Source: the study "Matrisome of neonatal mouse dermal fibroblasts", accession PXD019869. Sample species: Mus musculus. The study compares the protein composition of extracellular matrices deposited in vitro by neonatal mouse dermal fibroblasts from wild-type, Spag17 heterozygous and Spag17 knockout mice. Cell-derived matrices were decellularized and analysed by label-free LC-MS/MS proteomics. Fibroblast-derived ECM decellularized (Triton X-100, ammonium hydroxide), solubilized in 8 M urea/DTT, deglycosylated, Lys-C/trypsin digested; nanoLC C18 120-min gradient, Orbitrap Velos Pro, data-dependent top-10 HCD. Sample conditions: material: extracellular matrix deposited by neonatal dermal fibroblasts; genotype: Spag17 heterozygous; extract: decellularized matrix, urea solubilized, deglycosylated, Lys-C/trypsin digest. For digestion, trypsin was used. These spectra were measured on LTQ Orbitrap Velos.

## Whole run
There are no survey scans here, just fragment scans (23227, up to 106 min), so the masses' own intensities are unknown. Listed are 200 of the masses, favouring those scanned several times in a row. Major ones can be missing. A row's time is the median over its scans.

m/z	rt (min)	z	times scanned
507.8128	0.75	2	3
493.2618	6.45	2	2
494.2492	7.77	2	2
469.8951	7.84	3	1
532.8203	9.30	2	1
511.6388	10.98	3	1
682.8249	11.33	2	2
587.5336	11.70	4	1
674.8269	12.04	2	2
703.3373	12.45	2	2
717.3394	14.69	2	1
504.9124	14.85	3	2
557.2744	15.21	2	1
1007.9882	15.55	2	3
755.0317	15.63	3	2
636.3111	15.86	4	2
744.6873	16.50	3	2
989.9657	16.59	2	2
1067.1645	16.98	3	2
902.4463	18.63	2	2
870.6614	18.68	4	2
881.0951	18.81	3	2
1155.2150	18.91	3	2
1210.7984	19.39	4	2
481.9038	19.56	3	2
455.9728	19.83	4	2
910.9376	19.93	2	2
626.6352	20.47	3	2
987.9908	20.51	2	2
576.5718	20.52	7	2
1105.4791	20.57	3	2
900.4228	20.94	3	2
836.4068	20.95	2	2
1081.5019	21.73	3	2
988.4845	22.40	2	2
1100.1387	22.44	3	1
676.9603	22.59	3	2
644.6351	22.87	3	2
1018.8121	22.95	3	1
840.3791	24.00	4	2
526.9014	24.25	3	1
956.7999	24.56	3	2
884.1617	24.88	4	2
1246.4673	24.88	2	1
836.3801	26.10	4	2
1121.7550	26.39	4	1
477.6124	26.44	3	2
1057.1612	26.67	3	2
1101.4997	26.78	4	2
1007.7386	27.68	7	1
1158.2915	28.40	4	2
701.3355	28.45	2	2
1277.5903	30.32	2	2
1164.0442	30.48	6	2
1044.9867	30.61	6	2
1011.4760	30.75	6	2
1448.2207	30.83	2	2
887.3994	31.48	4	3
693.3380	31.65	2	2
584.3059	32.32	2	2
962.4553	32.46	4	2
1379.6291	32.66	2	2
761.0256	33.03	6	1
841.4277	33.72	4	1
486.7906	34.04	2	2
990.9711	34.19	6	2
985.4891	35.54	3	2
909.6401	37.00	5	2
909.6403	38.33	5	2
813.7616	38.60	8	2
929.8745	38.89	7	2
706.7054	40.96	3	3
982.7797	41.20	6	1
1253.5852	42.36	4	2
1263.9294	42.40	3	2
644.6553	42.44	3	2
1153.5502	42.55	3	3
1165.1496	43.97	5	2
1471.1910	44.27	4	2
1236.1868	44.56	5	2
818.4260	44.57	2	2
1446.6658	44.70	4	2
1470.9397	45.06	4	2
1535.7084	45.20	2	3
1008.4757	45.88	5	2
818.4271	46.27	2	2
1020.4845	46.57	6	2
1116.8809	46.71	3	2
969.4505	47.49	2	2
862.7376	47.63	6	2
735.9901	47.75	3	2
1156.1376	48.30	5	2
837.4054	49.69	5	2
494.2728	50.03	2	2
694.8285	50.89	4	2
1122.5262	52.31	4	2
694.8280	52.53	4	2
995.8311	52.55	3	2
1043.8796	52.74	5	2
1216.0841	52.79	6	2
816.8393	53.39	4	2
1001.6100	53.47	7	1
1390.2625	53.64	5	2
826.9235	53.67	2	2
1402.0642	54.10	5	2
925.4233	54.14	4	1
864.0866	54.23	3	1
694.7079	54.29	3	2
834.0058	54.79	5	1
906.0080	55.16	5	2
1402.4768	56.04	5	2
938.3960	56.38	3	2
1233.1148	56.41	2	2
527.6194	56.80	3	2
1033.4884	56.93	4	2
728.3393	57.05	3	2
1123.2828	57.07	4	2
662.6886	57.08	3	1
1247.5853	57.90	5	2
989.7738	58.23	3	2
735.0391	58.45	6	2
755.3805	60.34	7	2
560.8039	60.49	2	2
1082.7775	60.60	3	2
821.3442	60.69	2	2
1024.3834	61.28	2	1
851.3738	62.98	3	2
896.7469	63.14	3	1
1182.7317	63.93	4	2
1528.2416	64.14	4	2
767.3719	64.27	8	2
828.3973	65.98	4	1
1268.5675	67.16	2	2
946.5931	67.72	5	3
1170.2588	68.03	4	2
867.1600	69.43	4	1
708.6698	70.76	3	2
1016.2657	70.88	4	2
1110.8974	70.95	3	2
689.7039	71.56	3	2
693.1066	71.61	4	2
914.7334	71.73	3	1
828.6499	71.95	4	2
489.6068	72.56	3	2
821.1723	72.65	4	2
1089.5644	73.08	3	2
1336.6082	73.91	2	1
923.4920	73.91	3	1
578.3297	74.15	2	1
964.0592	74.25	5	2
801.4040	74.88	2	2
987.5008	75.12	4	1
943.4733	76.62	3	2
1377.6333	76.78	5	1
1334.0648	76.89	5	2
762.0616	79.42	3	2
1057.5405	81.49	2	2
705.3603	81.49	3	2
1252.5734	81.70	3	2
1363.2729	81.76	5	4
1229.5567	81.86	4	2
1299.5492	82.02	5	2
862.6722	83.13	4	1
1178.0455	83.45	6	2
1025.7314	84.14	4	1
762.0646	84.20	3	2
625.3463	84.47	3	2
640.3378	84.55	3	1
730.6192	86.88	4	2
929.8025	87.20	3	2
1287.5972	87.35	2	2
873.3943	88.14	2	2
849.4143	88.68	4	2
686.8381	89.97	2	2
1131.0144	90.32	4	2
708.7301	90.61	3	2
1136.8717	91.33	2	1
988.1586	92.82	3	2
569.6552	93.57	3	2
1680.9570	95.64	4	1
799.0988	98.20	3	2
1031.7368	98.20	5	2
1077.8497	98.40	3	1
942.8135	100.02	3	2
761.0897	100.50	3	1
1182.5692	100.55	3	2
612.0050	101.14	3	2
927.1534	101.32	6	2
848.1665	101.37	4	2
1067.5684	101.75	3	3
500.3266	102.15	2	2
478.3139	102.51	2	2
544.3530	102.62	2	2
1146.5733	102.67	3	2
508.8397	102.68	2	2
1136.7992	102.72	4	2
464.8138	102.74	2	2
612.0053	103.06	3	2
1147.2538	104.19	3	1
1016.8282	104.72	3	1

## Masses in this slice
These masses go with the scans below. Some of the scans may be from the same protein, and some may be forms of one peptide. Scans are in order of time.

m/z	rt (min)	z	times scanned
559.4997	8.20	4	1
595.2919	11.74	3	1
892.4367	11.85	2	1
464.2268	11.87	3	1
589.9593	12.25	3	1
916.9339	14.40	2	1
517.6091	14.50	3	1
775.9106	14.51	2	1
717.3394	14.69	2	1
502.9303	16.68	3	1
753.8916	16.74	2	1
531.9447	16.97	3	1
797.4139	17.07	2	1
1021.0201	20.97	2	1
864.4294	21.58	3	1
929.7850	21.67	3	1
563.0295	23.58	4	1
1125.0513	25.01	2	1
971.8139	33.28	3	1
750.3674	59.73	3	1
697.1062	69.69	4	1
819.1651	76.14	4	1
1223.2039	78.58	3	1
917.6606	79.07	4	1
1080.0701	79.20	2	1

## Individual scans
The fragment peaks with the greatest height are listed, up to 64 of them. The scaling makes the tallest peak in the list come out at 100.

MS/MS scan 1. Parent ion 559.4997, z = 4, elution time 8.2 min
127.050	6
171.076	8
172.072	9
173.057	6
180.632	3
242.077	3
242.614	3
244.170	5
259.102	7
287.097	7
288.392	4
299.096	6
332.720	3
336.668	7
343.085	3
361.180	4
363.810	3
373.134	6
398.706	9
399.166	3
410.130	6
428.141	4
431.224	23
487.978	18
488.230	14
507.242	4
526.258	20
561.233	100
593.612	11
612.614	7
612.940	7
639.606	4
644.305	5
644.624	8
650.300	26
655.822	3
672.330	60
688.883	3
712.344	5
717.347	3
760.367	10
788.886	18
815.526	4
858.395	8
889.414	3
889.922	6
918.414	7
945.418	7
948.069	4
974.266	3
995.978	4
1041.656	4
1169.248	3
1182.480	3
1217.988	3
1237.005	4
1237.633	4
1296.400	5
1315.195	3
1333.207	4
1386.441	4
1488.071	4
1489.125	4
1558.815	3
Suggested sequence: DGNP[Oxidation]GSDGPP[Oxidation]GRDGQP[Oxidation]GHKGER [35%]; something unlisted [65%]
Labelled peaks:
| m/z | ion |
|---|---|
| 561.23 | b12-H2O 2+ |
| 650.30 | y19 3+ |
| 526.26 | y15 3+ |
| 487.98 | y19 4+ |
| 788.89 | y15 2+ |
| 488.23 | y19 4+ isotope |
| 593.61 | y17 3+ |
| 760.37 | y14 2+ |
| 172.07 | int GN |
| 398.71 | y7 2+ |
| 644.62 | b20 3+ |
| 171.08 | int P[Oxidation]G |
| 612.61 | y18 3+ |
| 259.10 | a3 |
| 287.10 | b3 |
| 918.41 | y18 2+ |
| 889.92 | y17 2+ |
| 373.13 | int P[Oxidation]GSD |
| 173.06 | b2 |
| 361.18 | y3 |
| 507.24 | y14 3+ |

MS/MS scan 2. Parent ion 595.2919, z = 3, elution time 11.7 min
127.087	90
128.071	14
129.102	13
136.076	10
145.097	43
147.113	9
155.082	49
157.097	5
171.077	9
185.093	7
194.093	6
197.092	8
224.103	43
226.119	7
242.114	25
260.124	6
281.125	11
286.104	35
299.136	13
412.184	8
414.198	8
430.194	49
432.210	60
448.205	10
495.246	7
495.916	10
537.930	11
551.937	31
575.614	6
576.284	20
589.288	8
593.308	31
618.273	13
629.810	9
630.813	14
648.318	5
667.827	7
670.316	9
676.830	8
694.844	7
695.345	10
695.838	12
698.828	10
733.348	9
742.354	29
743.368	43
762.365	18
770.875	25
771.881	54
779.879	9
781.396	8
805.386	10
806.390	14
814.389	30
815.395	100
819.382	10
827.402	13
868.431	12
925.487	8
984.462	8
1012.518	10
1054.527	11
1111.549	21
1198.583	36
Suggested sequence: unassigned

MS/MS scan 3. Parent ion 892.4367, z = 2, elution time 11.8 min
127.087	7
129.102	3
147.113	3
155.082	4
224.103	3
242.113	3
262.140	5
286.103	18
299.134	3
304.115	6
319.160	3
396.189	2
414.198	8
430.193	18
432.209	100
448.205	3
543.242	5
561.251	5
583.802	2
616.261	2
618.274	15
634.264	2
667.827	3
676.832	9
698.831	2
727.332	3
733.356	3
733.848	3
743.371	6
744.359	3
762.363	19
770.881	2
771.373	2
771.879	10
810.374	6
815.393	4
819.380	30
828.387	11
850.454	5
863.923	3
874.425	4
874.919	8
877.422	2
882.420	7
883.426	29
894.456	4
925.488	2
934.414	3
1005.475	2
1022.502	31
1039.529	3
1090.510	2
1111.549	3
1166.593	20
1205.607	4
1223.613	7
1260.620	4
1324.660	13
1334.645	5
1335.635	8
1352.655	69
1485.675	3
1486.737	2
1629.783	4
Suggested sequence: unassigned

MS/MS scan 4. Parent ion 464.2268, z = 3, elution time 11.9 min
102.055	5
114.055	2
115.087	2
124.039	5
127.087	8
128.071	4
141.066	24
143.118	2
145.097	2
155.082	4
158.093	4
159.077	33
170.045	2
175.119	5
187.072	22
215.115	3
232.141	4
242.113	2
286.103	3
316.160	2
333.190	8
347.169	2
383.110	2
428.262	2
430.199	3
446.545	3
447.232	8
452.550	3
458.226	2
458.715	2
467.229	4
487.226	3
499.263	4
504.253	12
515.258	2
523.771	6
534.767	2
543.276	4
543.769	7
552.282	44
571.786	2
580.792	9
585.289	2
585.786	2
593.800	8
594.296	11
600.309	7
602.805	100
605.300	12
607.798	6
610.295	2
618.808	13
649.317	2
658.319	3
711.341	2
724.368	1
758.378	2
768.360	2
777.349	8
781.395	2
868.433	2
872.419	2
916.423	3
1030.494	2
Suggested sequence: GETGLRGDTGNTGR [99%]
Labelled peaks:
| m/z | ion |
|---|---|
| 602.81 | y12 2+ |
| 552.28 | y11 2+ |
| 159.08 | a2 |
| 187.07 | b2 |
| 504.25 | y5 |
| 605.30 | y6 |
| 594.30 | y12-NH3 2+ |
| 593.80 | y12-H2O 2+ |
| 333.19 | y3 |
| 447.23 | y4 |
| 777.35 | y8 |
| 543.77 | y11-NH3 2+ |
| 523.77 | y10 2+ |
| 175.12 | y1 |
| 102.06 | immonium E |
| 232.14 | y2 |
| 467.23 | y9 2+ |
| 158.09 | y1-NH3 |
| 543.28 | y11-H2O 2+ |
| 487.23 | y5-NH3 |
| 658.32 | y13-H2O 2+ |
| 215.12 | y2-NH3 |
| 916.42 | y9-NH3 |
| 458.72 | y9-NH3 2+ |
| 458.23 | b5 |
| 515.26 | y10-NH3 2+ |
| 768.36 | b8-H2O |
| 428.26 | int TGLR |
| 316.16 | y3-NH3 |

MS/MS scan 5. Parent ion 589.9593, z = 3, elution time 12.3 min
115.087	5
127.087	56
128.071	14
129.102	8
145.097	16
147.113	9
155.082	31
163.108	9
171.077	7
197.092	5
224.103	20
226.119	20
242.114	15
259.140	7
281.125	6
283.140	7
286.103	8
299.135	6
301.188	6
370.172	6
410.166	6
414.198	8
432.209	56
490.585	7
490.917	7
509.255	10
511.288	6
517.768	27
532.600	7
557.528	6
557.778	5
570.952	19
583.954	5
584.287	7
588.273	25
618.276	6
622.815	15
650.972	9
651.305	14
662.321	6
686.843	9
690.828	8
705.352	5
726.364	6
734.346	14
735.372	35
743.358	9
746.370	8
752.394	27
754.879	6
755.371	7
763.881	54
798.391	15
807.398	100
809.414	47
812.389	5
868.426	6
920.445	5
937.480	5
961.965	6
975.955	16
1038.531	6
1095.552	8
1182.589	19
Suggested sequence: GPSGPQGIRGDKGEP[Oxidation]GDK [70%]; something unlisted [30%]
Labelled peaks:
| m/z | ion |
|---|---|
| 807.40 | y16 2+ |
| 127.09 | a2 |
| 432.21 | y4 |
| 763.88 | y15 2+ |
| 735.37 | y14 2+ |
| 155.08 | b2 |
| 224.10 | b3-H2O |
| 226.12 | int PQ |
| 570.95 | y17 3+ |
| 242.11 | b3 |
| 798.39 | y16-H2O 2+ |
| 622.82 | y12 2+ |
| 686.84 | y13 2+ |
| 147.11 | y1 |
| 129.10 | y1-H2O |
| 286.10 | int P[Oxidation]GD |
| 746.37 | y7 |
| 414.20 | y4-H2O |
| 283.14 | int GPQ |
| 584.29 | parent-NH3 3+ |
| 171.08 | int P[Oxidation]G |
| 755.37 | y15-NH3 2+ |
| 618.28 | y6 |
| 754.88 | y15-H2O 2+ |
| 299.14 | b4 |
| 370.17 | int SGPQ |
| 726.36 | y14-H2O 2+ |
| 583.95 | parent-H2O 3+ |

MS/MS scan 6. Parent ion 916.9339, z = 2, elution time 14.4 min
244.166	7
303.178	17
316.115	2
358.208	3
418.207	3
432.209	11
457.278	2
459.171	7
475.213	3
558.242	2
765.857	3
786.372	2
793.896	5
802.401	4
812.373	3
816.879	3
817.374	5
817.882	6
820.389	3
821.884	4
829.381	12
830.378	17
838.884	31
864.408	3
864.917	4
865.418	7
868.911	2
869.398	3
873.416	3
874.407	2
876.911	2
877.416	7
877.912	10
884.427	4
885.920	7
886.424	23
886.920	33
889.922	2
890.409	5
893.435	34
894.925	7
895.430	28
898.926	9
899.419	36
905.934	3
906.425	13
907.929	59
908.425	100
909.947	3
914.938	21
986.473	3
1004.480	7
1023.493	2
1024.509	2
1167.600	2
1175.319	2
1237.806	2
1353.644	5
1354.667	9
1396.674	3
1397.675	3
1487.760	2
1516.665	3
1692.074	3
Suggested sequence: [Carbamyl]-GETGLRGDTGNTGRDGAR [40%]; something unlisted [60%]
Labelled peaks:
| m/z | ion |
|---|---|
| 908.43 | parent-NH3 2+ |
| 907.93 | parent-H2O 2+ |
| 886.42 | y9-NH3 |
| 303.18 | y3 |
| 829.38 | b8 |
| 1004.48 | y10 |
| 793.90 | y16-NH3 2+ |
| 802.40 | y16 2+ |
| 418.21 | y4 |
| 986.47 | y10-H2O |
| 1397.68 | b14-H2O |
| 765.86 | b15 2+ |

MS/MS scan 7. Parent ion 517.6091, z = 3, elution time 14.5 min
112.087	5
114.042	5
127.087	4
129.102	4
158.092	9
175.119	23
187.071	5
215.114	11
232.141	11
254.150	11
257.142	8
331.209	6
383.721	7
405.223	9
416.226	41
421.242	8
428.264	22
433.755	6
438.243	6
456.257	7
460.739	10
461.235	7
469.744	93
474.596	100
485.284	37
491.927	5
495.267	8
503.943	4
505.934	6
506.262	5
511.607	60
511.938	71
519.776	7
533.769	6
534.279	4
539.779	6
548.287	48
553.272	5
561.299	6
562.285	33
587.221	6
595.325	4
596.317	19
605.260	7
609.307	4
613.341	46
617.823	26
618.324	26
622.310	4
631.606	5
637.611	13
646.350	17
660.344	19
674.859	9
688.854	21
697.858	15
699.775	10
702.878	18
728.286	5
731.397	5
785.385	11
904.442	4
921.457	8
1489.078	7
Suggested sequence: EGIRGPRGDQGPVGR [99%]
Labelled peaks:
| m/z | ion |
|---|---|
| 474.60 | y14 3+ |
| 469.74 | b9 2+ |
| 511.94 | parent-NH3 3+ |
| 511.61 | parent-H2O 3+ |
| 548.29 | y11 2+ |
| 613.34 | y6 |
| 485.28 | y5 |
| 562.29 | b11 2+ |
| 618.32 | y12-NH3 2+ isotope |
| 617.82 | y12-NH3 2+ |
| 175.12 | y1 |
| 428.26 | y4 |
| 688.85 | b14 2+ |
| 660.34 | b13 2+ |
| 596.32 | y6-NH3 |
| 702.88 | y14-NH3 2+ |
| 215.11 | y2-NH3 |
| 254.15 | int GPV |
| 785.39 | y8 |
| 232.14 | y2 |
| 460.74 | b9-H2O 2+ |
| 158.09 | y1-NH3 |
| 495.27 | b5-H2O |
| 257.14 | b5 2+ |
| 921.46 | b9-NH3 |
| 456.26 | b4 |
| 461.24 | b9-NH3 2+ |
| 519.78 | y10 2+ |
| 383.72 | b7 2+ |
| 533.77 | b10 2+ |
| 331.21 | y3 |
| 438.24 | b4-H2O |
| 112.09 | immonium R-NH3 |
| 187.07 | b2 |

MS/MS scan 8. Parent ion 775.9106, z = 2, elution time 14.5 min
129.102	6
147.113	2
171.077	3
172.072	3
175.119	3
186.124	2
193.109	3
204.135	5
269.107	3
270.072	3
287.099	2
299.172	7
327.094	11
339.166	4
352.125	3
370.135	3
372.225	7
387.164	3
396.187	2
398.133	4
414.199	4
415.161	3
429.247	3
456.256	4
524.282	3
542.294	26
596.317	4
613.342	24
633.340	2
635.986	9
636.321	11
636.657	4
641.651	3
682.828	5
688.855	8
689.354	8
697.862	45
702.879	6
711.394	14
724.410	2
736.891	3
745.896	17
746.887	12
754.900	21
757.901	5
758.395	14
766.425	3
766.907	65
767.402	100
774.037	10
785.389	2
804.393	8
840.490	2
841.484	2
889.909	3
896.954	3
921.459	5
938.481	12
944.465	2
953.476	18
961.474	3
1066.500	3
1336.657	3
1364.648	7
The same neutral mass as scan 7, in a different charge state and at about the same time. The peaks in common include scan 7's b4, b14 2+, y1, y6 and y8.
Suggested sequence: EGIRGPRGDQGPVGR [90%]
Labelled peaks:
| m/z | ion |
|---|---|
| 767.40 | parent-NH3 2+ |
| 766.91 | parent-H2O 2+ |
| 613.34 | y6 |
| 711.39 | y14 2+ |
| 938.48 | b9 |
| 689.35 | b14 2+ isotope |
| 688.86 | b14 2+ |
| 702.88 | y14-NH3 2+ |
| 921.46 | b9-NH3 |
| 456.26 | b4 |
| 596.32 | y6-NH3 |
| 175.12 | y1 |
| 766.43 | b7 |
| 785.39 | y8 |

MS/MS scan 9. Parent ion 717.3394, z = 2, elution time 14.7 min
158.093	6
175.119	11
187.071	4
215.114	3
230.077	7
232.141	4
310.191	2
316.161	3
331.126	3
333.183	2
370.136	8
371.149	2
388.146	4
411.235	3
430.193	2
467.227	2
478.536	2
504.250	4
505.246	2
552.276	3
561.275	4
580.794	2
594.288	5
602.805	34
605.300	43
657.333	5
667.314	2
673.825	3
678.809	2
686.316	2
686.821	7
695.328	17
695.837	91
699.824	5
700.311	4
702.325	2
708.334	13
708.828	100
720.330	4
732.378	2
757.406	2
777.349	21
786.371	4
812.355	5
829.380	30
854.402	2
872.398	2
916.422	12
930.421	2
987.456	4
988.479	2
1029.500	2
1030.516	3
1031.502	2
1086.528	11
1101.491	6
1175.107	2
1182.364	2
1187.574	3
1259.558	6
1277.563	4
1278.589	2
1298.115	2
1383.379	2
Compared with scan 4, the neutral mass is about 43.01 Da heavier. The peaks in common include scan 4's y2, y3, y5, y6, y8, y9 2+, y11 2+ and y12 2+. Moved by the same mass: that scan's b2 to 230.08.
Suggested sequence: [Carbamyl]-GETGLRGDTGNTGR [85%]; something unlisted [15%]
Labelled peaks:
| m/z | ion |
|---|---|
| 708.83 | parent-NH3 2+ |
| 605.30 | y6 |
| 602.81 | y12 2+ |
| 829.38 | b8 |
| 777.35 | y8 |
| 708.33 | parent-H2O 2+ |
| 916.42 | y9-NH3 |
| 175.12 | y1 |
| 1086.53 | y11-NH3 |
| 370.14 | b4-H2O |
| 230.08 | b2 |
| 158.09 | y1-NH3 |
| 1101.49 | b11 |
| 1259.56 | b13 |
| 657.33 | b6 |
| 594.29 | y12-NH3 2+ |
| 812.36 | b8-NH3 |
| 388.15 | b4 |
| 987.46 | b10 |
| 720.33 | y7 |
| 504.25 | y5 |
| 232.14 | y2 |
| 215.11 | y2-NH3 |
| 331.13 | b3 |
| 552.28 | y11 2+ |
| 1187.57 | y12-NH3 |
| 316.16 | y3-NH3 |
| 1029.50 | y10-NH3 |
| 333.18 | y3 |
| 930.42 | b9 |
| 702.33 | y7-H2O |
| 467.23 | y9 2+ |

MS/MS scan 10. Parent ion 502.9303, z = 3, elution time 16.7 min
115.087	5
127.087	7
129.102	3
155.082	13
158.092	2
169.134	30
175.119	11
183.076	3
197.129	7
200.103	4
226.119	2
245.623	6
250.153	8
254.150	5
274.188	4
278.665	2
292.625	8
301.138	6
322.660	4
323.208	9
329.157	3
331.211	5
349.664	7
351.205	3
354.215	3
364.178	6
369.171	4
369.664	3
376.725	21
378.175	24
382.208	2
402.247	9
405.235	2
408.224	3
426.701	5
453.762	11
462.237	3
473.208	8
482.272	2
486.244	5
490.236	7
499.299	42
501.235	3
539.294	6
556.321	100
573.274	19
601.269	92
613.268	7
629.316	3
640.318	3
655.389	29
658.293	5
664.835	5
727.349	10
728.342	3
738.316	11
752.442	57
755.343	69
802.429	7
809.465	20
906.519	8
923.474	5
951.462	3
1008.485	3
Suggested sequence: DGRSGQPGPVGPAGVR [99%]
Labelled peaks:
| m/z | ion |
|---|---|
| 556.32 | y6 |
| 601.27 | b6 |
| 755.34 | b8 |
| 752.44 | y8 |
| 499.30 | y5 |
| 169.13 | int PV-CO |
| 655.39 | y7 |
| 378.18 | b8 2+ |
| 376.73 | y8 2+ |
| 809.47 | y9 |
| 573.27 | a6 |
| 155.08 | int PG |
| 175.12 | y1 |
| 453.76 | y10 2+ |
| 738.32 | b8-NH3 |
| 727.35 | a8 |
| 402.25 | y4 |
| 292.63 | b6-NH3 2+ |
| 250.15 | y5 2+ |
| 473.21 | b5 |
| 906.52 | y10 |
| 349.66 | b7 2+ |
| 197.13 | int PV |
| 127.09 | int PG-CO |
| 539.29 | y6-NH3 |
| 301.14 | b6 2+ |
| 923.47 | a10 |
| 254.15 | int GPV |
| 331.21 | y3 |
| 426.70 | b9 2+ |
| 369.17 | b8-H2O 2+ |
| 274.19 | y2 |
| 369.66 | b8-NH3 2+ |
| 329.16 | b3 |
| 1008.49 | b11 |
| 408.22 | int PGPVG |
| 351.21 | int PGPV |
| 951.46 | b10 |
| 482.27 | y5-NH3 |
| 226.12 | int QP |
| 405.24 | y9 2+ |
| 278.67 | y6 2+ |
| 158.09 | y1-NH3 |

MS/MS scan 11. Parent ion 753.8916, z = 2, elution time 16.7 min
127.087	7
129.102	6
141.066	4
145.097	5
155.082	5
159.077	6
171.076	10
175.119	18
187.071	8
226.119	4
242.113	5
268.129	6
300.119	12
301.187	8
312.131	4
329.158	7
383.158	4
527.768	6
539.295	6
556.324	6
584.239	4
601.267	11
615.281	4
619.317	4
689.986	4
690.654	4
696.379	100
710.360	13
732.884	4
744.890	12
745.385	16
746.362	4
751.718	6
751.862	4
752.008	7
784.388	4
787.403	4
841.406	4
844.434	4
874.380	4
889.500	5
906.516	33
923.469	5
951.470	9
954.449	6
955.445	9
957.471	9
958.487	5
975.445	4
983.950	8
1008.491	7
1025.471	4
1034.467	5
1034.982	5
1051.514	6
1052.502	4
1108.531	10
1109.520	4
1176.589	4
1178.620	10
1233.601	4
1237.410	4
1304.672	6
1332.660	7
The same neutral mass as scan 10, in a different charge state and at about the same time. Shared peaks include scan 10's b3, b6, b10, b11, y1, y6 and y10.
Suggested sequence: DGRSGQPGPVGPAGVR [99%]
Labelled peaks:
| m/z | ion |
|---|---|
| 696.38 | y15 2+ |
| 906.52 | y10 |
| 175.12 | y1 |
| 745.39 | parent-NH3 2+ |
| 744.89 | parent-H2O 2+ |
| 601.27 | b6 |
| 1178.62 | y13 |
| 951.47 | b10 |
| 127.09 | int PG-CO |
| 1008.49 | b11 |
| 1332.66 | b15 |
| 329.16 | b3 |
| 539.30 | y6-NH3 |
| 556.32 | y6 |
| 1304.67 | a15 |
| 155.08 | int PG |
| 923.47 | a10 |
| 889.50 | y10-NH3 |
| 584.24 | b6-NH3 |
| 312.13 | b3-NH3 |
| 226.12 | int QP |
| 1233.60 | b14 |
| 1176.59 | b13 |

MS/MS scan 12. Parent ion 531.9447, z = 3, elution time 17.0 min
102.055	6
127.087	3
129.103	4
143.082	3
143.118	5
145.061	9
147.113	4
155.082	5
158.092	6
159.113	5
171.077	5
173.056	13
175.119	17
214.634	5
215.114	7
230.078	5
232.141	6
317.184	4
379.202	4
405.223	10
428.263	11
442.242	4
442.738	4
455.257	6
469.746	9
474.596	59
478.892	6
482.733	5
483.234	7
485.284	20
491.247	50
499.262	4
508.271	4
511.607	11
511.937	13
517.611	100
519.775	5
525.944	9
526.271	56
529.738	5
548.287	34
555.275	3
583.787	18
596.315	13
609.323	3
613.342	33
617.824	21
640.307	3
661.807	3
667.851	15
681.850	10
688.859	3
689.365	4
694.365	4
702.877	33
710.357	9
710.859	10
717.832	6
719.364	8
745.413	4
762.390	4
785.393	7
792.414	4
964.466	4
Against scan 8, this peptide measures about 43.01 Da heavier. Shared peaks include scan 8's y1, y6 and y8. Moved by the same mass, divided by the ion's charge: that scan's b4 to 499.26, b14 2+ to 710.36.
Suggested sequence: [Carbamyl]-EGIRGPRGDQGPVGR [90%]
Labelled peaks:
| m/z | ion |
|---|---|
| 474.60 | y14 3+ |
| 526.27 | parent-NH3 3+ |
| 491.25 | b9 2+ |
| 548.29 | y11 2+ |
| 613.34 | y6 |
| 702.88 | y14-NH3 2+ |
| 617.82 | y12-NH3 2+ |
| 485.28 | y5 |
| 583.79 | b11 2+ |
| 175.12 | y1 |
| 596.32 | y6-NH3 |
| 173.06 | b1 |
| 428.26 | y4 |
| 405.22 | b7 2+ |
| 710.86 | b14 2+ isotope |
| 681.85 | b13 2+ |
| 145.06 | a1 |
| 525.94 | parent-H2O 3+ |
| 710.36 | b14 2+ |
| 785.39 | y8 |
| 215.11 | y2-NH3 |
| 158.09 | y1-NH3 |
| 102.06 | immonium E |
| 232.14 | y2 |
| 230.08 | b2 |
| 155.08 | int GP |
| 482.73 | b9-NH3 2+ |
| 214.63 | y4 2+ |
| 519.78 | y10 2+ |
| 964.47 | b9-NH3 |
| 499.26 | b4 |
| 792.41 | b7-NH3 |
| 127.09 | int GP-CO |
| 555.28 | b10 2+ |

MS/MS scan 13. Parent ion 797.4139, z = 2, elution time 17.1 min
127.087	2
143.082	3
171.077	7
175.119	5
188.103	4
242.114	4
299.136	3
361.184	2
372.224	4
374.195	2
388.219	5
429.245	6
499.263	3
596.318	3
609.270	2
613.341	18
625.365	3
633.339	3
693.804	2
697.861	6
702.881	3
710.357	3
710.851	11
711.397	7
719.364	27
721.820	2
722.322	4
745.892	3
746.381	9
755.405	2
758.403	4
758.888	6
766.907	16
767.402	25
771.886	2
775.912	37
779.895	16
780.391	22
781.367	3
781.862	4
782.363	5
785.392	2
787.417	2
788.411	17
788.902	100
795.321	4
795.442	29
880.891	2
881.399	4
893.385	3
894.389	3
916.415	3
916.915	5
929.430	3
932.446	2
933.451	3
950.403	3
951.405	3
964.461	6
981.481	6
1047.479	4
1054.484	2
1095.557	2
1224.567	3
Suggested sequence: [Carbamyl]-EGIRGPRGDQGPVGR [40%]; something unlisted [60%]
Labelled peaks:
| m/z | ion |
|---|---|
| 788.90 | parent-NH3 2+ |
| 613.34 | y6 |
| 788.41 | parent-H2O 2+ |
| 711.40 | y14 2+ |
| 964.46 | b9-NH3 |
| 981.48 | b9 |
| 175.12 | y1 |
| 710.36 | b14 2+ |
| 499.26 | b4 |
| 596.32 | y6-NH3 |
| 702.88 | y14-NH3 2+ |
| 785.39 | y8 |
| 1095.56 | y11 |

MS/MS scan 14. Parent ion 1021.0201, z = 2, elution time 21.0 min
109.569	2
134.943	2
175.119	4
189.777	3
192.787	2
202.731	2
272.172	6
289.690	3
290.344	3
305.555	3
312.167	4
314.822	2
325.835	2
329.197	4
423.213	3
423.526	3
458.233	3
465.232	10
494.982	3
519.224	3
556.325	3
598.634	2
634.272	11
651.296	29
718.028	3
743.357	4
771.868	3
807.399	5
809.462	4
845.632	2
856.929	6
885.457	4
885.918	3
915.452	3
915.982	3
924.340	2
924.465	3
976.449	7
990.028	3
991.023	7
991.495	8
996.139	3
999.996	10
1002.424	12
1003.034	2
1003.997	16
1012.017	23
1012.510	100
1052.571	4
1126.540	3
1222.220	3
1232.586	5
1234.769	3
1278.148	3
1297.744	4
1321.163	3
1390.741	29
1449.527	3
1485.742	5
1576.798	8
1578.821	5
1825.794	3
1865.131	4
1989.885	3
Suggested sequence: HGNRGEP[Oxidation]GPAGSVGPVGAVGPR [35%]; something unlisted [65%]
Labelled peaks:
| m/z | ion |
|---|---|
| 1012.51 | parent-NH3 2+ |
| 651.30 | b6 |
| 1390.74 | y16 |
| 1012.02 | parent-H2O 2+ |
| 634.27 | b6-NH3 |
| 465.23 | b4 |
| 1576.80 | y18 |
| 856.93 | b19 2+ |
| 272.17 | y2 |
| 1232.59 | b13 |
| 807.40 | b18 2+ |
| 1485.74 | b16 |
| 329.20 | y3 |
| 312.17 | y3-NH3 |
| 743.36 | b16 2+ |
| 809.46 | y9 |
| 175.12 | y1 |
| 1052.57 | y12 |
| 556.33 | y6 |
| 771.87 | b17 2+ |
| 915.45 | y20-NH3 2+ |

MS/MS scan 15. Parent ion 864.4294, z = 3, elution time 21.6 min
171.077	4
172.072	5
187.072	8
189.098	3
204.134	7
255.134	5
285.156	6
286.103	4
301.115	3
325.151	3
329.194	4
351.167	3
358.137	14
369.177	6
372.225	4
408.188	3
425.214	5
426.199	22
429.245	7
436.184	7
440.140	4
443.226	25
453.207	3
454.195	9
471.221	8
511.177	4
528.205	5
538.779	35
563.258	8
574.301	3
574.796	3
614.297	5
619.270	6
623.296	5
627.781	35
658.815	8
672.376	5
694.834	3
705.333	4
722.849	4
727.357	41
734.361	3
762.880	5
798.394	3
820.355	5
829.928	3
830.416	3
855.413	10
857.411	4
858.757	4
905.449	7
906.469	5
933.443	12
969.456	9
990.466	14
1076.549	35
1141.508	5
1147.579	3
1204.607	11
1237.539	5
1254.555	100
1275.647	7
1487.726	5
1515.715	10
Suggested sequence: GERGYP[Oxidation]GSIGPTGAAGAP[Oxidation]GPHGSVGPAGK [70%]; something unlisted [30%]
Labelled peaks:
| m/z | ion |
|---|---|
| 1076.55 | y12 |
| 538.78 | y12 2+ |
| 990.47 | b10 |
| 933.44 | b9 |
| 1204.61 | y14 |
| 1515.72 | b17 |
| 563.26 | b5 |
| 187.07 | b2 |
| 658.82 | b14 2+ |
| 905.45 | a9 |
| 1275.65 | y15 |
| 204.13 | y2 |
| 429.25 | y5 |
| 1487.73 | y18-NH3 |
| 623.30 | b13 2+ |
| 820.36 | b8 |
| 614.30 | b13-H2O 2+ |
| 858.76 | parent-NH3 3+ |
| 722.85 | b16 2+ |
| 372.23 | y4 |
| 574.30 | y13 2+ |
| 1147.58 | y13 |

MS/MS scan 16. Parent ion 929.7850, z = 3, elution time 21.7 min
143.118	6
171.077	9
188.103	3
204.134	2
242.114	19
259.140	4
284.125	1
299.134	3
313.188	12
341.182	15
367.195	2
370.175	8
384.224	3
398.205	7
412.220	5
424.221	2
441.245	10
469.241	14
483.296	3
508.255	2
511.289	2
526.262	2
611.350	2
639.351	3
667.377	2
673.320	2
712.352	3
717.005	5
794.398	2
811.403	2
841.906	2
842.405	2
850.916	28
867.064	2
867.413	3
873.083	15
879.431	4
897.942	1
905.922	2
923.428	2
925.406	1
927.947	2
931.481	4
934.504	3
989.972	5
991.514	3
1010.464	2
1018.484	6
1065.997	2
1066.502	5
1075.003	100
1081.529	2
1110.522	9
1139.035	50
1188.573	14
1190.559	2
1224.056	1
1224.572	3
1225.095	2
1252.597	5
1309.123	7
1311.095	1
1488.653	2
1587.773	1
Suggested sequence: GIP[Oxidation]GAVGAP[Oxidation]GPAGASGDRGEAGAAGPSGP[Oxidation]AGPR [15%]; GIP[Oxidation]GAVGAP[Oxidation]GPAGASGDRGEAGAAGPSGPAGP[Oxidation]R [15%]; GIP[Oxidation]GAVGAP[Oxidation]GPAGASGDRGEAGAAGP[Oxidation]SGPAGPR [10%]; something unlisted [60%]
Labelled peaks under the best match:
| m/z | ion |
|---|---|
| 1075.00 | y25 2+ |
| 1139.04 | y27 2+ |
| 242.11 | int P[Oxidation]GA |
| 873.08 | y31 3+ |
| 341.18 | b4 |
| 469.24 | int P[Oxidation]GAVGA |
| 1188.57 | y28 2+ |
| 313.19 | a4 |
| 1110.52 | y26 2+ |
| 171.08 | int P[Oxidation]G |
| 1309.12 | y31 2+ |
| 398.21 | int P[Oxidation]GAVG |
| 1018.48 | y24 2+ |
| 143.12 | a2 |
| 989.97 | y23 2+ |
| 1252.60 | y30 2+ |
| 1066.50 | y25-NH3 2+ |
| 412.22 | b5 |
| 712.35 | y16 2+ |
| 299.13 | int GAP[Oxidation]G |
| 483.30 | a6 |
| 384.22 | a5 |
| 639.35 | b8 |
| 811.40 | y9 |
| 511.29 | b6 |
| 611.35 | a8 |
| 905.92 | y21 2+ |
| 842.41 | y19 2+ isotope |
| 1066.00 | b26 2+ |
| 841.91 | y19 2+ |
| 1081.53 | y13 |

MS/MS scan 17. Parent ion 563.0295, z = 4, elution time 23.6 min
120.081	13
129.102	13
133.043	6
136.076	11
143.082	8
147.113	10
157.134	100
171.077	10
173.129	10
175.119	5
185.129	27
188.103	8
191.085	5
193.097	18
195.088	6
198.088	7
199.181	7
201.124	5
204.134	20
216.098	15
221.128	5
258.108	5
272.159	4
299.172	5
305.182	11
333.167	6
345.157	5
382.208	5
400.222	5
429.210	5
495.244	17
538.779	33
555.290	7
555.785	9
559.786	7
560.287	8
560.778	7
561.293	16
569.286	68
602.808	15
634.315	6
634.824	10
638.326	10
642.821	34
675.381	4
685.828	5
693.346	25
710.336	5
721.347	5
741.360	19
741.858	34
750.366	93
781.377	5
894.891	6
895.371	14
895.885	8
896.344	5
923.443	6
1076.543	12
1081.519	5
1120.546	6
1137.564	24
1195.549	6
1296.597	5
Suggested sequence: GYP[Oxidation]GSIGPTGAAGAP[Oxidation]GPHGSVGPAGK [30%]; something unlisted [70%]
Labelled peaks:
| m/z | ion |
|---|---|
| 750.37 | parent 3+ |
| 538.78 | y12 2+ |
| 693.35 | y17-H2O 2+ |
| 204.13 | y2 |
| 193.10 | a2 |
| 602.81 | y14 2+ |
| 129.10 | y1-H2O |
| 1076.54 | y12 |
| 136.08 | immonium Y |
| 638.33 | y15 2+ |
| 147.11 | y1 |
| 299.17 | y7-H2O 2+ |

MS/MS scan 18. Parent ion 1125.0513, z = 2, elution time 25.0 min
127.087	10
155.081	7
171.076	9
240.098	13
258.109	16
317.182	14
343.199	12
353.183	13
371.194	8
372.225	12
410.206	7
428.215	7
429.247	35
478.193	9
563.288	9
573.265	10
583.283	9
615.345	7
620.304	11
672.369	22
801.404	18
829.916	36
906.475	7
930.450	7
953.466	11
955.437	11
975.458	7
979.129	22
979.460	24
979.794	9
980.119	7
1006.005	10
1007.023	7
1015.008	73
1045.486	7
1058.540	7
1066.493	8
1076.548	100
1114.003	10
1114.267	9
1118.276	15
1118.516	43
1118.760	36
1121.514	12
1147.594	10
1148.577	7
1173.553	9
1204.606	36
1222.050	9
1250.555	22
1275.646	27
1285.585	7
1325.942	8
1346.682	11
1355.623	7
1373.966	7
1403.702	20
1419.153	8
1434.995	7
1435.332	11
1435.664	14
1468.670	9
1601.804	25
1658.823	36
Suggested sequence: GYP[Oxidation]GSIGPTGAAGAP[Oxidation]GPHGSVGPAGK [70%]; something unlisted [30%]
Labelled peaks:
| m/z | ion |
|---|---|
| 1076.55 | y12 |
| 1015.01 | y24 2+ |
| 1658.82 | y20 |
| 1204.61 | y14 |
| 829.92 | y20 2+ |
| 429.25 | y5 |
| 1275.65 | y15 |
| 1601.80 | y19 |
| 672.37 | y8 |
| 1403.70 | y17 |
| 801.40 | y19 2+ |
| 258.11 | int P[Oxidation]GS |
| 240.10 | int P[Oxidation]GS-H2O |
| 372.23 | y4 |
| 1346.68 | y16 |
| 127.09 | int GP-CO |
| 1006.01 | y24-H2O 2+ |
| 573.27 | b6-H2O |
| 1147.59 | y13 |
| 478.19 | b5 |
| 171.08 | int P[Oxidation]G |
| 1173.55 | b14 |
| 371.19 | int P[Oxidation]GSI |
| 1045.49 | b12 |
| 155.08 | int GP |
| 906.48 | y10 |
| 1058.54 | y12-H2O |
| 615.35 | y7 |
| 428.22 | int P[Oxidation]GSIG |

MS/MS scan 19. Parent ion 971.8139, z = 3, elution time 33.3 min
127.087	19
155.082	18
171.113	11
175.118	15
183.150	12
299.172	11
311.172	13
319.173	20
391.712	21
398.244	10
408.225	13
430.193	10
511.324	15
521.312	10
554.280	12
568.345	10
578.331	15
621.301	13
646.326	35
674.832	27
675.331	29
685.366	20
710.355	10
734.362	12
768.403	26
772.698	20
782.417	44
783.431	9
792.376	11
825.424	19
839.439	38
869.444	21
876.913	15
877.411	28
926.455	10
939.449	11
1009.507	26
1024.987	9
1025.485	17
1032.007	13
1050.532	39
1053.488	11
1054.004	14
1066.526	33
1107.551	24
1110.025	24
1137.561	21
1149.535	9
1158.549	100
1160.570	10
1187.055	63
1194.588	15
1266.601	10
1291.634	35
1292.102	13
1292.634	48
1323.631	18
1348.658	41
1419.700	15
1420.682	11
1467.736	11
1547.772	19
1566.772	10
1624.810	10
Suggested sequence: none found

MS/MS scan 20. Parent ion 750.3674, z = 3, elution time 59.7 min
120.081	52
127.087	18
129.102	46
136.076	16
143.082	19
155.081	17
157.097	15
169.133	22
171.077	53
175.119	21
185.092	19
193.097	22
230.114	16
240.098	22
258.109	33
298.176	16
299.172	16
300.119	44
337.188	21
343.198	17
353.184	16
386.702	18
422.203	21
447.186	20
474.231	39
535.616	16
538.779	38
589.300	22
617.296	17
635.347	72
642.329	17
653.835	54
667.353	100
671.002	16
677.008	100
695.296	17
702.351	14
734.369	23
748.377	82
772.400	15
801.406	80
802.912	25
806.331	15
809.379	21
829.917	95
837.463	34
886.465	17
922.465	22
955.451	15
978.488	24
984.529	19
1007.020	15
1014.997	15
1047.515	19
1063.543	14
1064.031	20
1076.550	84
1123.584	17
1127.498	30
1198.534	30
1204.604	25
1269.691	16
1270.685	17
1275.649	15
Suggested sequence: GYP[Oxidation]GSIGPTGAAGAP[Oxidation]GPHGSVGPAGK [20%]; GYP[Oxidation]GSIGPTGAAGAPGP[Oxidation]HGSVGPAGK [10%]; GYP[Oxidation]GSIGPTGAAGAPGPHGSVGP[Oxidation]AGK [10%]; something unlisted [60%]
Labelled peaks under the best match:
| m/z | ion |
|---|---|
| 677.01 | y24 3+ |
| 829.92 | y20 2+ |
| 1076.55 | y12 |
| 801.41 | y19 2+ |
| 129.10 | y1-H2O |
| 538.78 | y12 2+ |
| 258.11 | int P[Oxidation]GS |
| 1204.60 | y14 |
| 193.10 | a2 |
| 240.10 | int P[Oxidation]GS-H2O |
| 886.47 | y21 2+ |
| 230.11 | int TGA |
| 299.17 | y7-H2O 2+ |
| 136.08 | immonium Y |
| 1275.65 | y15 |
| 702.35 | y17 2+ |

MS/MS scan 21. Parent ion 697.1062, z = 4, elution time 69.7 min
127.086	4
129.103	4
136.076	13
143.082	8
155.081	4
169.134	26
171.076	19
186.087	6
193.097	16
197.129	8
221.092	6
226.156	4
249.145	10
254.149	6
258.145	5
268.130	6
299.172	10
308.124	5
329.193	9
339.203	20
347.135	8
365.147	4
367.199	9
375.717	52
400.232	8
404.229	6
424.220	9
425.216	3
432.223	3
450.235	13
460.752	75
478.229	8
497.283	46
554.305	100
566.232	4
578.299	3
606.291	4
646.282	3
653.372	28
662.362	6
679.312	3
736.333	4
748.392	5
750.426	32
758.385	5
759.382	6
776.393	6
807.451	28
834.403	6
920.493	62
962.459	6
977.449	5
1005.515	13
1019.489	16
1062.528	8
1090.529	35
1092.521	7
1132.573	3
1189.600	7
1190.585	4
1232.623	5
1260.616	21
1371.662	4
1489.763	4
Suggested sequence: GYSGLQGLP[Oxidation]GLAGLHGDQGAP[Oxidation]GPVGPAGPR [30%]; something unlisted [70%]
Labelled peaks:
| m/z | ion |
|---|---|
| 554.31 | y6 |
| 460.75 | y10 2+ |
| 920.49 | y10 |
| 375.72 | y8 2+ |
| 497.28 | y5 |
| 750.43 | y8 |
| 807.45 | y9 |
| 653.37 | y7 |
| 169.13 | int PV-CO |
| 171.08 | int P[Oxidation]G |
| 193.10 | a2 |
| 1005.52 | y22 2+ |
| 136.08 | immonium Y |
| 450.24 | a5 |
| 249.15 | y5 2+ |
| 299.17 | int GLQ |
| 367.20 | y8-NH3 2+ |
| 424.22 | int P[Oxidation]GPVG |
| 329.19 | y3 |
| 478.23 | b5 |
| 197.13 | int PV |
| 143.08 | int P[Oxidation]G-CO |
| 400.23 | y4 |
| 347.14 | b4-H2O |
| 404.23 | y9 2+ |
| 186.09 | int QG |
| 776.39 | b8 |
| 221.09 | b2 |
| 268.13 | int P[Oxidation]GP |
| 254.15 | int GPV |
| 308.12 | b3 |
| 258.15 | int SGL |
| 758.39 | b8-H2O |
| 365.15 | b4 |
| 127.09 | int GP-CO |
| 155.08 | int GP |
| 606.29 | b6 |
| 646.28 | b7-NH3 |

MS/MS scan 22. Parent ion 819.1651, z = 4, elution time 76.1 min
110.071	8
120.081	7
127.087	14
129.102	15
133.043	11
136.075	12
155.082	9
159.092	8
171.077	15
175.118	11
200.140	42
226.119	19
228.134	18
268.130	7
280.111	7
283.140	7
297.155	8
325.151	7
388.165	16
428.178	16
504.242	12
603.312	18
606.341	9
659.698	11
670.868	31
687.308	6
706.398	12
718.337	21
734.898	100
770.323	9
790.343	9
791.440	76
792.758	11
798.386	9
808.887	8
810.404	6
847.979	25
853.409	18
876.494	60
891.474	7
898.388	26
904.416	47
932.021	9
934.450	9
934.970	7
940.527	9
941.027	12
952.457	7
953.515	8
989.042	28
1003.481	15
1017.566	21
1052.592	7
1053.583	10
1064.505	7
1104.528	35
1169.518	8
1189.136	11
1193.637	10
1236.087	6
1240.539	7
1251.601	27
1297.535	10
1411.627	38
Suggested sequence: GPSGEP[Oxidation]GTAGAP[Oxidation]GTAGPQGLLGAP[Oxidation]GILGLP[Oxidation]GSRGER [35%]; something unlisted [65%]
Labelled peaks:
| m/z | ion |
|---|---|
| 734.90 | y15 2+ |
| 791.44 | y16 2+ |
| 876.49 | y18 2+ |
| 670.87 | y13 2+ |
| 989.04 | y20 2+ |
| 898.39 | b11 |
| 847.98 | y17 2+ |
| 1017.57 | y21 2+ |
| 226.12 | int PQ |
| 428.18 | b5 |
| 171.08 | int P[Oxidation]G |
| 127.09 | a2 |
| 706.40 | y14 2+ |
| 941.03 | y19 2+ isotope |
| 659.70 | y20 3+ |
| 792.76 | y25 3+ |
| 175.12 | y1 |
| 932.02 | y19-NH3 2+ |
| 155.08 | b2 |
| 770.32 | b9 |
| 940.53 | y19 2+ |
| 1169.52 | b14 |
| 1240.54 | b15 |
| 283.14 | int GPQ |

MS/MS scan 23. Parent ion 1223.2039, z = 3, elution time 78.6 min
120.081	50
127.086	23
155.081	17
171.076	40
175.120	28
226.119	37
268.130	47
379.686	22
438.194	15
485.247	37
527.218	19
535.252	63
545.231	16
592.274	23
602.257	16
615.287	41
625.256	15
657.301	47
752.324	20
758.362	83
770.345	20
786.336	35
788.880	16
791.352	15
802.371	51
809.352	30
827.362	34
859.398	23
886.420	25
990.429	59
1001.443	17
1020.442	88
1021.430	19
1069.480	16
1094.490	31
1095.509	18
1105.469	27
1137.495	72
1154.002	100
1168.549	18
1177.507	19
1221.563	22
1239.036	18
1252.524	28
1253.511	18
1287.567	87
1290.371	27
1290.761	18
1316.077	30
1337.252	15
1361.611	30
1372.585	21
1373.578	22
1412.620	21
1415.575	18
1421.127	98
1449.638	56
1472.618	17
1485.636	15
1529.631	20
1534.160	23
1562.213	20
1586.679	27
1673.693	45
Suggested sequence: GSQGSQGPAGPP[Oxidation]GPP[Oxidation]GPP[Oxidation]GPP[Oxidation]GVSGGGYDFGFEGDFYR [65%]; something unlisted [35%]
Labelled peaks:
| m/z | ion |
|---|---|
| 1154.00 | y22 2+ |
| 1421.13 | y28 2+ |
| 1020.44 | y19 2+ |
| 1287.57 | y25 2+ |
| 1137.50 | y9 |
| 535.25 | int PP[Oxidation]GPP[Oxidation]G |
| 990.43 | y8 |
| 1449.64 | y29 2+ |
| 120.08 | immonium F |
| 657.30 | y5 |
| 268.13 | int GPP[Oxidation] |
| 1673.69 | y15 |
| 171.08 | int P[Oxidation]G |
| 485.25 | y3 |
| 226.12 | int GPA |
| 786.34 | y6 |
| 827.36 | b10 |
| 1094.49 | b13 |
| 1316.08 | y26 2+ |
| 1361.61 | b16 |
| 809.35 | b10-H2O |
| 1252.52 | y10 |
| 175.12 | y1 |
| 1105.47 | y21 2+ |
| 1586.68 | y14 |
| 127.09 | int GP-CO |
| 1412.62 | y28-NH3 2+ |
| 1372.59 | y27 2+ |
| 752.32 | b9-H2O |
| 770.35 | b9 |
| 1562.21 | y32 2+ |
| 1529.63 | y13 |
| 527.22 | b6-H2O |
| 1239.04 | y24 2+ |
| 1415.58 | y11 |
| 1472.62 | y12 |
| 155.08 | int GP |
| 545.23 | b6 |
| 602.26 | b7 |

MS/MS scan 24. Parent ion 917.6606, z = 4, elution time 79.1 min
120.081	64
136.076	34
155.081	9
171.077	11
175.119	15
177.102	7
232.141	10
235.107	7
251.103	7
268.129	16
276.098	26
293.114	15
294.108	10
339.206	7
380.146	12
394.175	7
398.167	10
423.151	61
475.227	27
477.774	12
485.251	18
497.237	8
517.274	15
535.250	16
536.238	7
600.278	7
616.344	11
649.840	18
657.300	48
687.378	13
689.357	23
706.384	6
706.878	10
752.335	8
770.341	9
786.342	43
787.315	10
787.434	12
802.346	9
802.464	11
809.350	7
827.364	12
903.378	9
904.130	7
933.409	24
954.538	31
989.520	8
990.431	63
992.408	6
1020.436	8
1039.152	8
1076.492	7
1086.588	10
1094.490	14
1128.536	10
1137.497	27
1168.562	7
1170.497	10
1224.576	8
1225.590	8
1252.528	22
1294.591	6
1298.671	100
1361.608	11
Suggested sequence: GSQGSQGPAGPP[Oxidation]GPP[Oxidation]GPP[Oxidation]GPP[Oxidation]GVSGGGYDFGFEGDFYR [30%]; something unlisted [70%]
Labelled peaks:
| m/z | ion |
|---|---|
| 120.08 | immonium F |
| 990.43 | y8 |
| 657.30 | y5 |
| 786.34 | y6 |
| 136.08 | immonium Y |
| 1137.50 | y9 |
| 933.41 | y7 |
| 1252.53 | y10 |
| 485.25 | y3 |
| 268.13 | int GPP[Oxidation] |
| 535.25 | int PP[Oxidation]GPP[Oxidation]G |
| 175.12 | y1 |
| 1094.49 | b13 |
| 827.36 | b10 |
| 171.08 | int P[Oxidation]G |
| 1361.61 | b16 |
| 770.34 | b9 |
| 155.08 | int GP |
| 1020.44 | y19 2+ |
| 752.34 | b9-H2O |
| 600.28 | y4 |
| 809.35 | b10-H2O |

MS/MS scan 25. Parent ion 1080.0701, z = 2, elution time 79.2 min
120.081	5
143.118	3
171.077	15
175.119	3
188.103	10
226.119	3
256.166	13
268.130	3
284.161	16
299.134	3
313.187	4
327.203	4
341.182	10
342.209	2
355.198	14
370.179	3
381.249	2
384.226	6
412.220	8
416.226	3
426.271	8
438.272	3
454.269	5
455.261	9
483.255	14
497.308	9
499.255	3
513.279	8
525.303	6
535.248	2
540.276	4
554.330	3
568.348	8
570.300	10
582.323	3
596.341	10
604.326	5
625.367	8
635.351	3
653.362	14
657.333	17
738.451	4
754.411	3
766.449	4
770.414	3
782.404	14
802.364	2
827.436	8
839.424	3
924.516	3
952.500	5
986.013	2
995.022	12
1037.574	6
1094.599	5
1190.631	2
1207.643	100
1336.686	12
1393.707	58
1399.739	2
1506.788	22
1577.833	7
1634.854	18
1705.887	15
Suggested sequence: GLP[Oxidation]GIAGALGEP[Oxidation]GPLGISGPP[Oxidation]GAR [75%]; something unlisted [25%]
Labelled peaks:
| m/z | ion |
|---|---|
| 1207.64 | y13 |
| 1393.71 | y15 |
| 1506.79 | y16 |
| 1634.85 | y18 |
| 657.33 | y7 |
| 284.16 | b3 |
| 1705.89 | y19 |
| 171.08 | int P[Oxidation]G |
| 483.26 | int P[Oxidation]GIAGA |
| 355.20 | int P[Oxidation]GIA |
| 653.36 | b8 |
| 256.17 | a3 |
| 995.02 | y22 2+ |
| 1336.69 | y14 |
| 341.18 | b4 |
| 570.30 | y6 |
| 497.31 | a6 |
| 827.44 | y9 |
| 625.37 | a8 |
| 426.27 | a5 |
| 412.22 | int P[Oxidation]GIAG |
| 513.28 | y5 |
| 1577.83 | y17 |
| 1037.57 | y11 |
| 525.30 | b6 |
| 454.27 | b5 |
| 604.33 | y13 2+ |
| 1094.60 | y12 |
| 313.19 | a4 |
| 738.45 | a9 |
| 766.45 | b9 |
| 143.12 | a2 |
| 416.23 | y4 |
| 770.41 | y8 |
| 582.32 | b7 |
| 635.35 | b8-H2O |
| 175.12 | y1 |
| 268.13 | int P[Oxidation]GP |
| 554.33 | a7 |
| 986.01 | y22-H2O 2+ |
| 381.25 | int PLGI |

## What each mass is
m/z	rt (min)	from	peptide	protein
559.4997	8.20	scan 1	DGNP[Oxidation]GSDGPP[Oxidation]GRDGQP[Oxidation]GHKGER (only a guess)	Col1a2, if the peptide is right
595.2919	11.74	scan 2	no label	-
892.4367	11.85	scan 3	no label	-
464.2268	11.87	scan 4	GETGLRGDTGNTGR	Col1a2
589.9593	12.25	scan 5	GPSGPQGIRGDKGEP[Oxidation]GDK (uncertain)	Col1a2, if the peptide is right
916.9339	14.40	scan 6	[Carbamyl]-GETGLRGDTGNTGRDGAR (only a guess)	Col1a2, if the peptide is right
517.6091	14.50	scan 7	EGIRGPRGDQGPVGR	Col1a2
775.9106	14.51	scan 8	EGIRGPRGDQGPVGR	Col1a2
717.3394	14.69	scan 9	[Carbamyl]-GETGLRGDTGNTGR	Col1a2
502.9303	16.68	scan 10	DGRSGQPGPVGPAGVR	Col1a2
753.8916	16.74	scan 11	DGRSGQPGPVGPAGVR	Col1a2
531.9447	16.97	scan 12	[Carbamyl]-EGIRGPRGDQGPVGR	Col1a2
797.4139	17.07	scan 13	[Carbamyl]-EGIRGPRGDQGPVGR (only a guess)	Col1a2, if the peptide is right
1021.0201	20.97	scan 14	HGNRGEP[Oxidation]GPAGSVGPVGAVGPR (only a guess)	Col1a2, if the peptide is right
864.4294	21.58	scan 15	GERGYP[Oxidation]GSIGPTGAAGAP[Oxidation]GPHGSVGPAGK (uncertain)	Col1a2, if the peptide is right
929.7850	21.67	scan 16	GIP[Oxidation]GAVGAP[Oxidation]GPAGASGDRGEAGAAGPSGP[Oxidation]AGPR (only a guess)	Col1a2, if the peptide is right
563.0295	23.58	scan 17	GYP[Oxidation]GSIGPTGAAGAP[Oxidation]GPHGSVGPAGK (only a guess)	Col1a2, if the peptide is right
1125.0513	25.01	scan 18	GYP[Oxidation]GSIGPTGAAGAP[Oxidation]GPHGSVGPAGK (uncertain)	Col1a2, if the peptide is right
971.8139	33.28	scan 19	no label	-
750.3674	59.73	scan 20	GYP[Oxidation]GSIGPTGAAGAP[Oxidation]GPHGSVGPAGK (only a guess)	Col1a2, if the peptide is right
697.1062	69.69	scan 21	GYSGLQGLP[Oxidation]GLAGLHGDQGAP[Oxidation]GPVGPAGPR (only a guess)	Col1a2, if the peptide is right
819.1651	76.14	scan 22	GPSGEP[Oxidation]GTAGAP[Oxidation]GTAGPQGLLGAP[Oxidation]GILGLP[Oxidation]GSRGER (only a guess)	Col1a2, if the peptide is right
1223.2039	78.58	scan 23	GSQGSQGPAGPP[Oxidation]GPP[Oxidation]GPP[Oxidation]GPP[Oxidation]GVSGGGYDFGFEGDFYR (uncertain)	Col1a2, if the peptide is right
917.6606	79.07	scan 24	GSQGSQGPAGPP[Oxidation]GPP[Oxidation]GPP[Oxidation]GPP[Oxidation]GVSGGGYDFGFEGDFYR (only a guess)	Col1a2, if the peptide is right
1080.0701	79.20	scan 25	GLP[Oxidation]GIAGALGEP[Oxidation]GPLGISGPP[Oxidation]GAR (uncertain)	Col1a2, if the peptide is right

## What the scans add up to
- Scans 4, 7, 8, 9, 10, 11 and 12: 3 peptides of Collagen alpha-2(I) chain (Col1a2, Q01149). These scans cover residues 664-677, 822-836 and 1071-1086 of its 1372 residues. Scans 1, 5, 6, 13, 14, 15, 16, 17, 18, 20, 21, 22, 23, 24 and 25 may belong here too.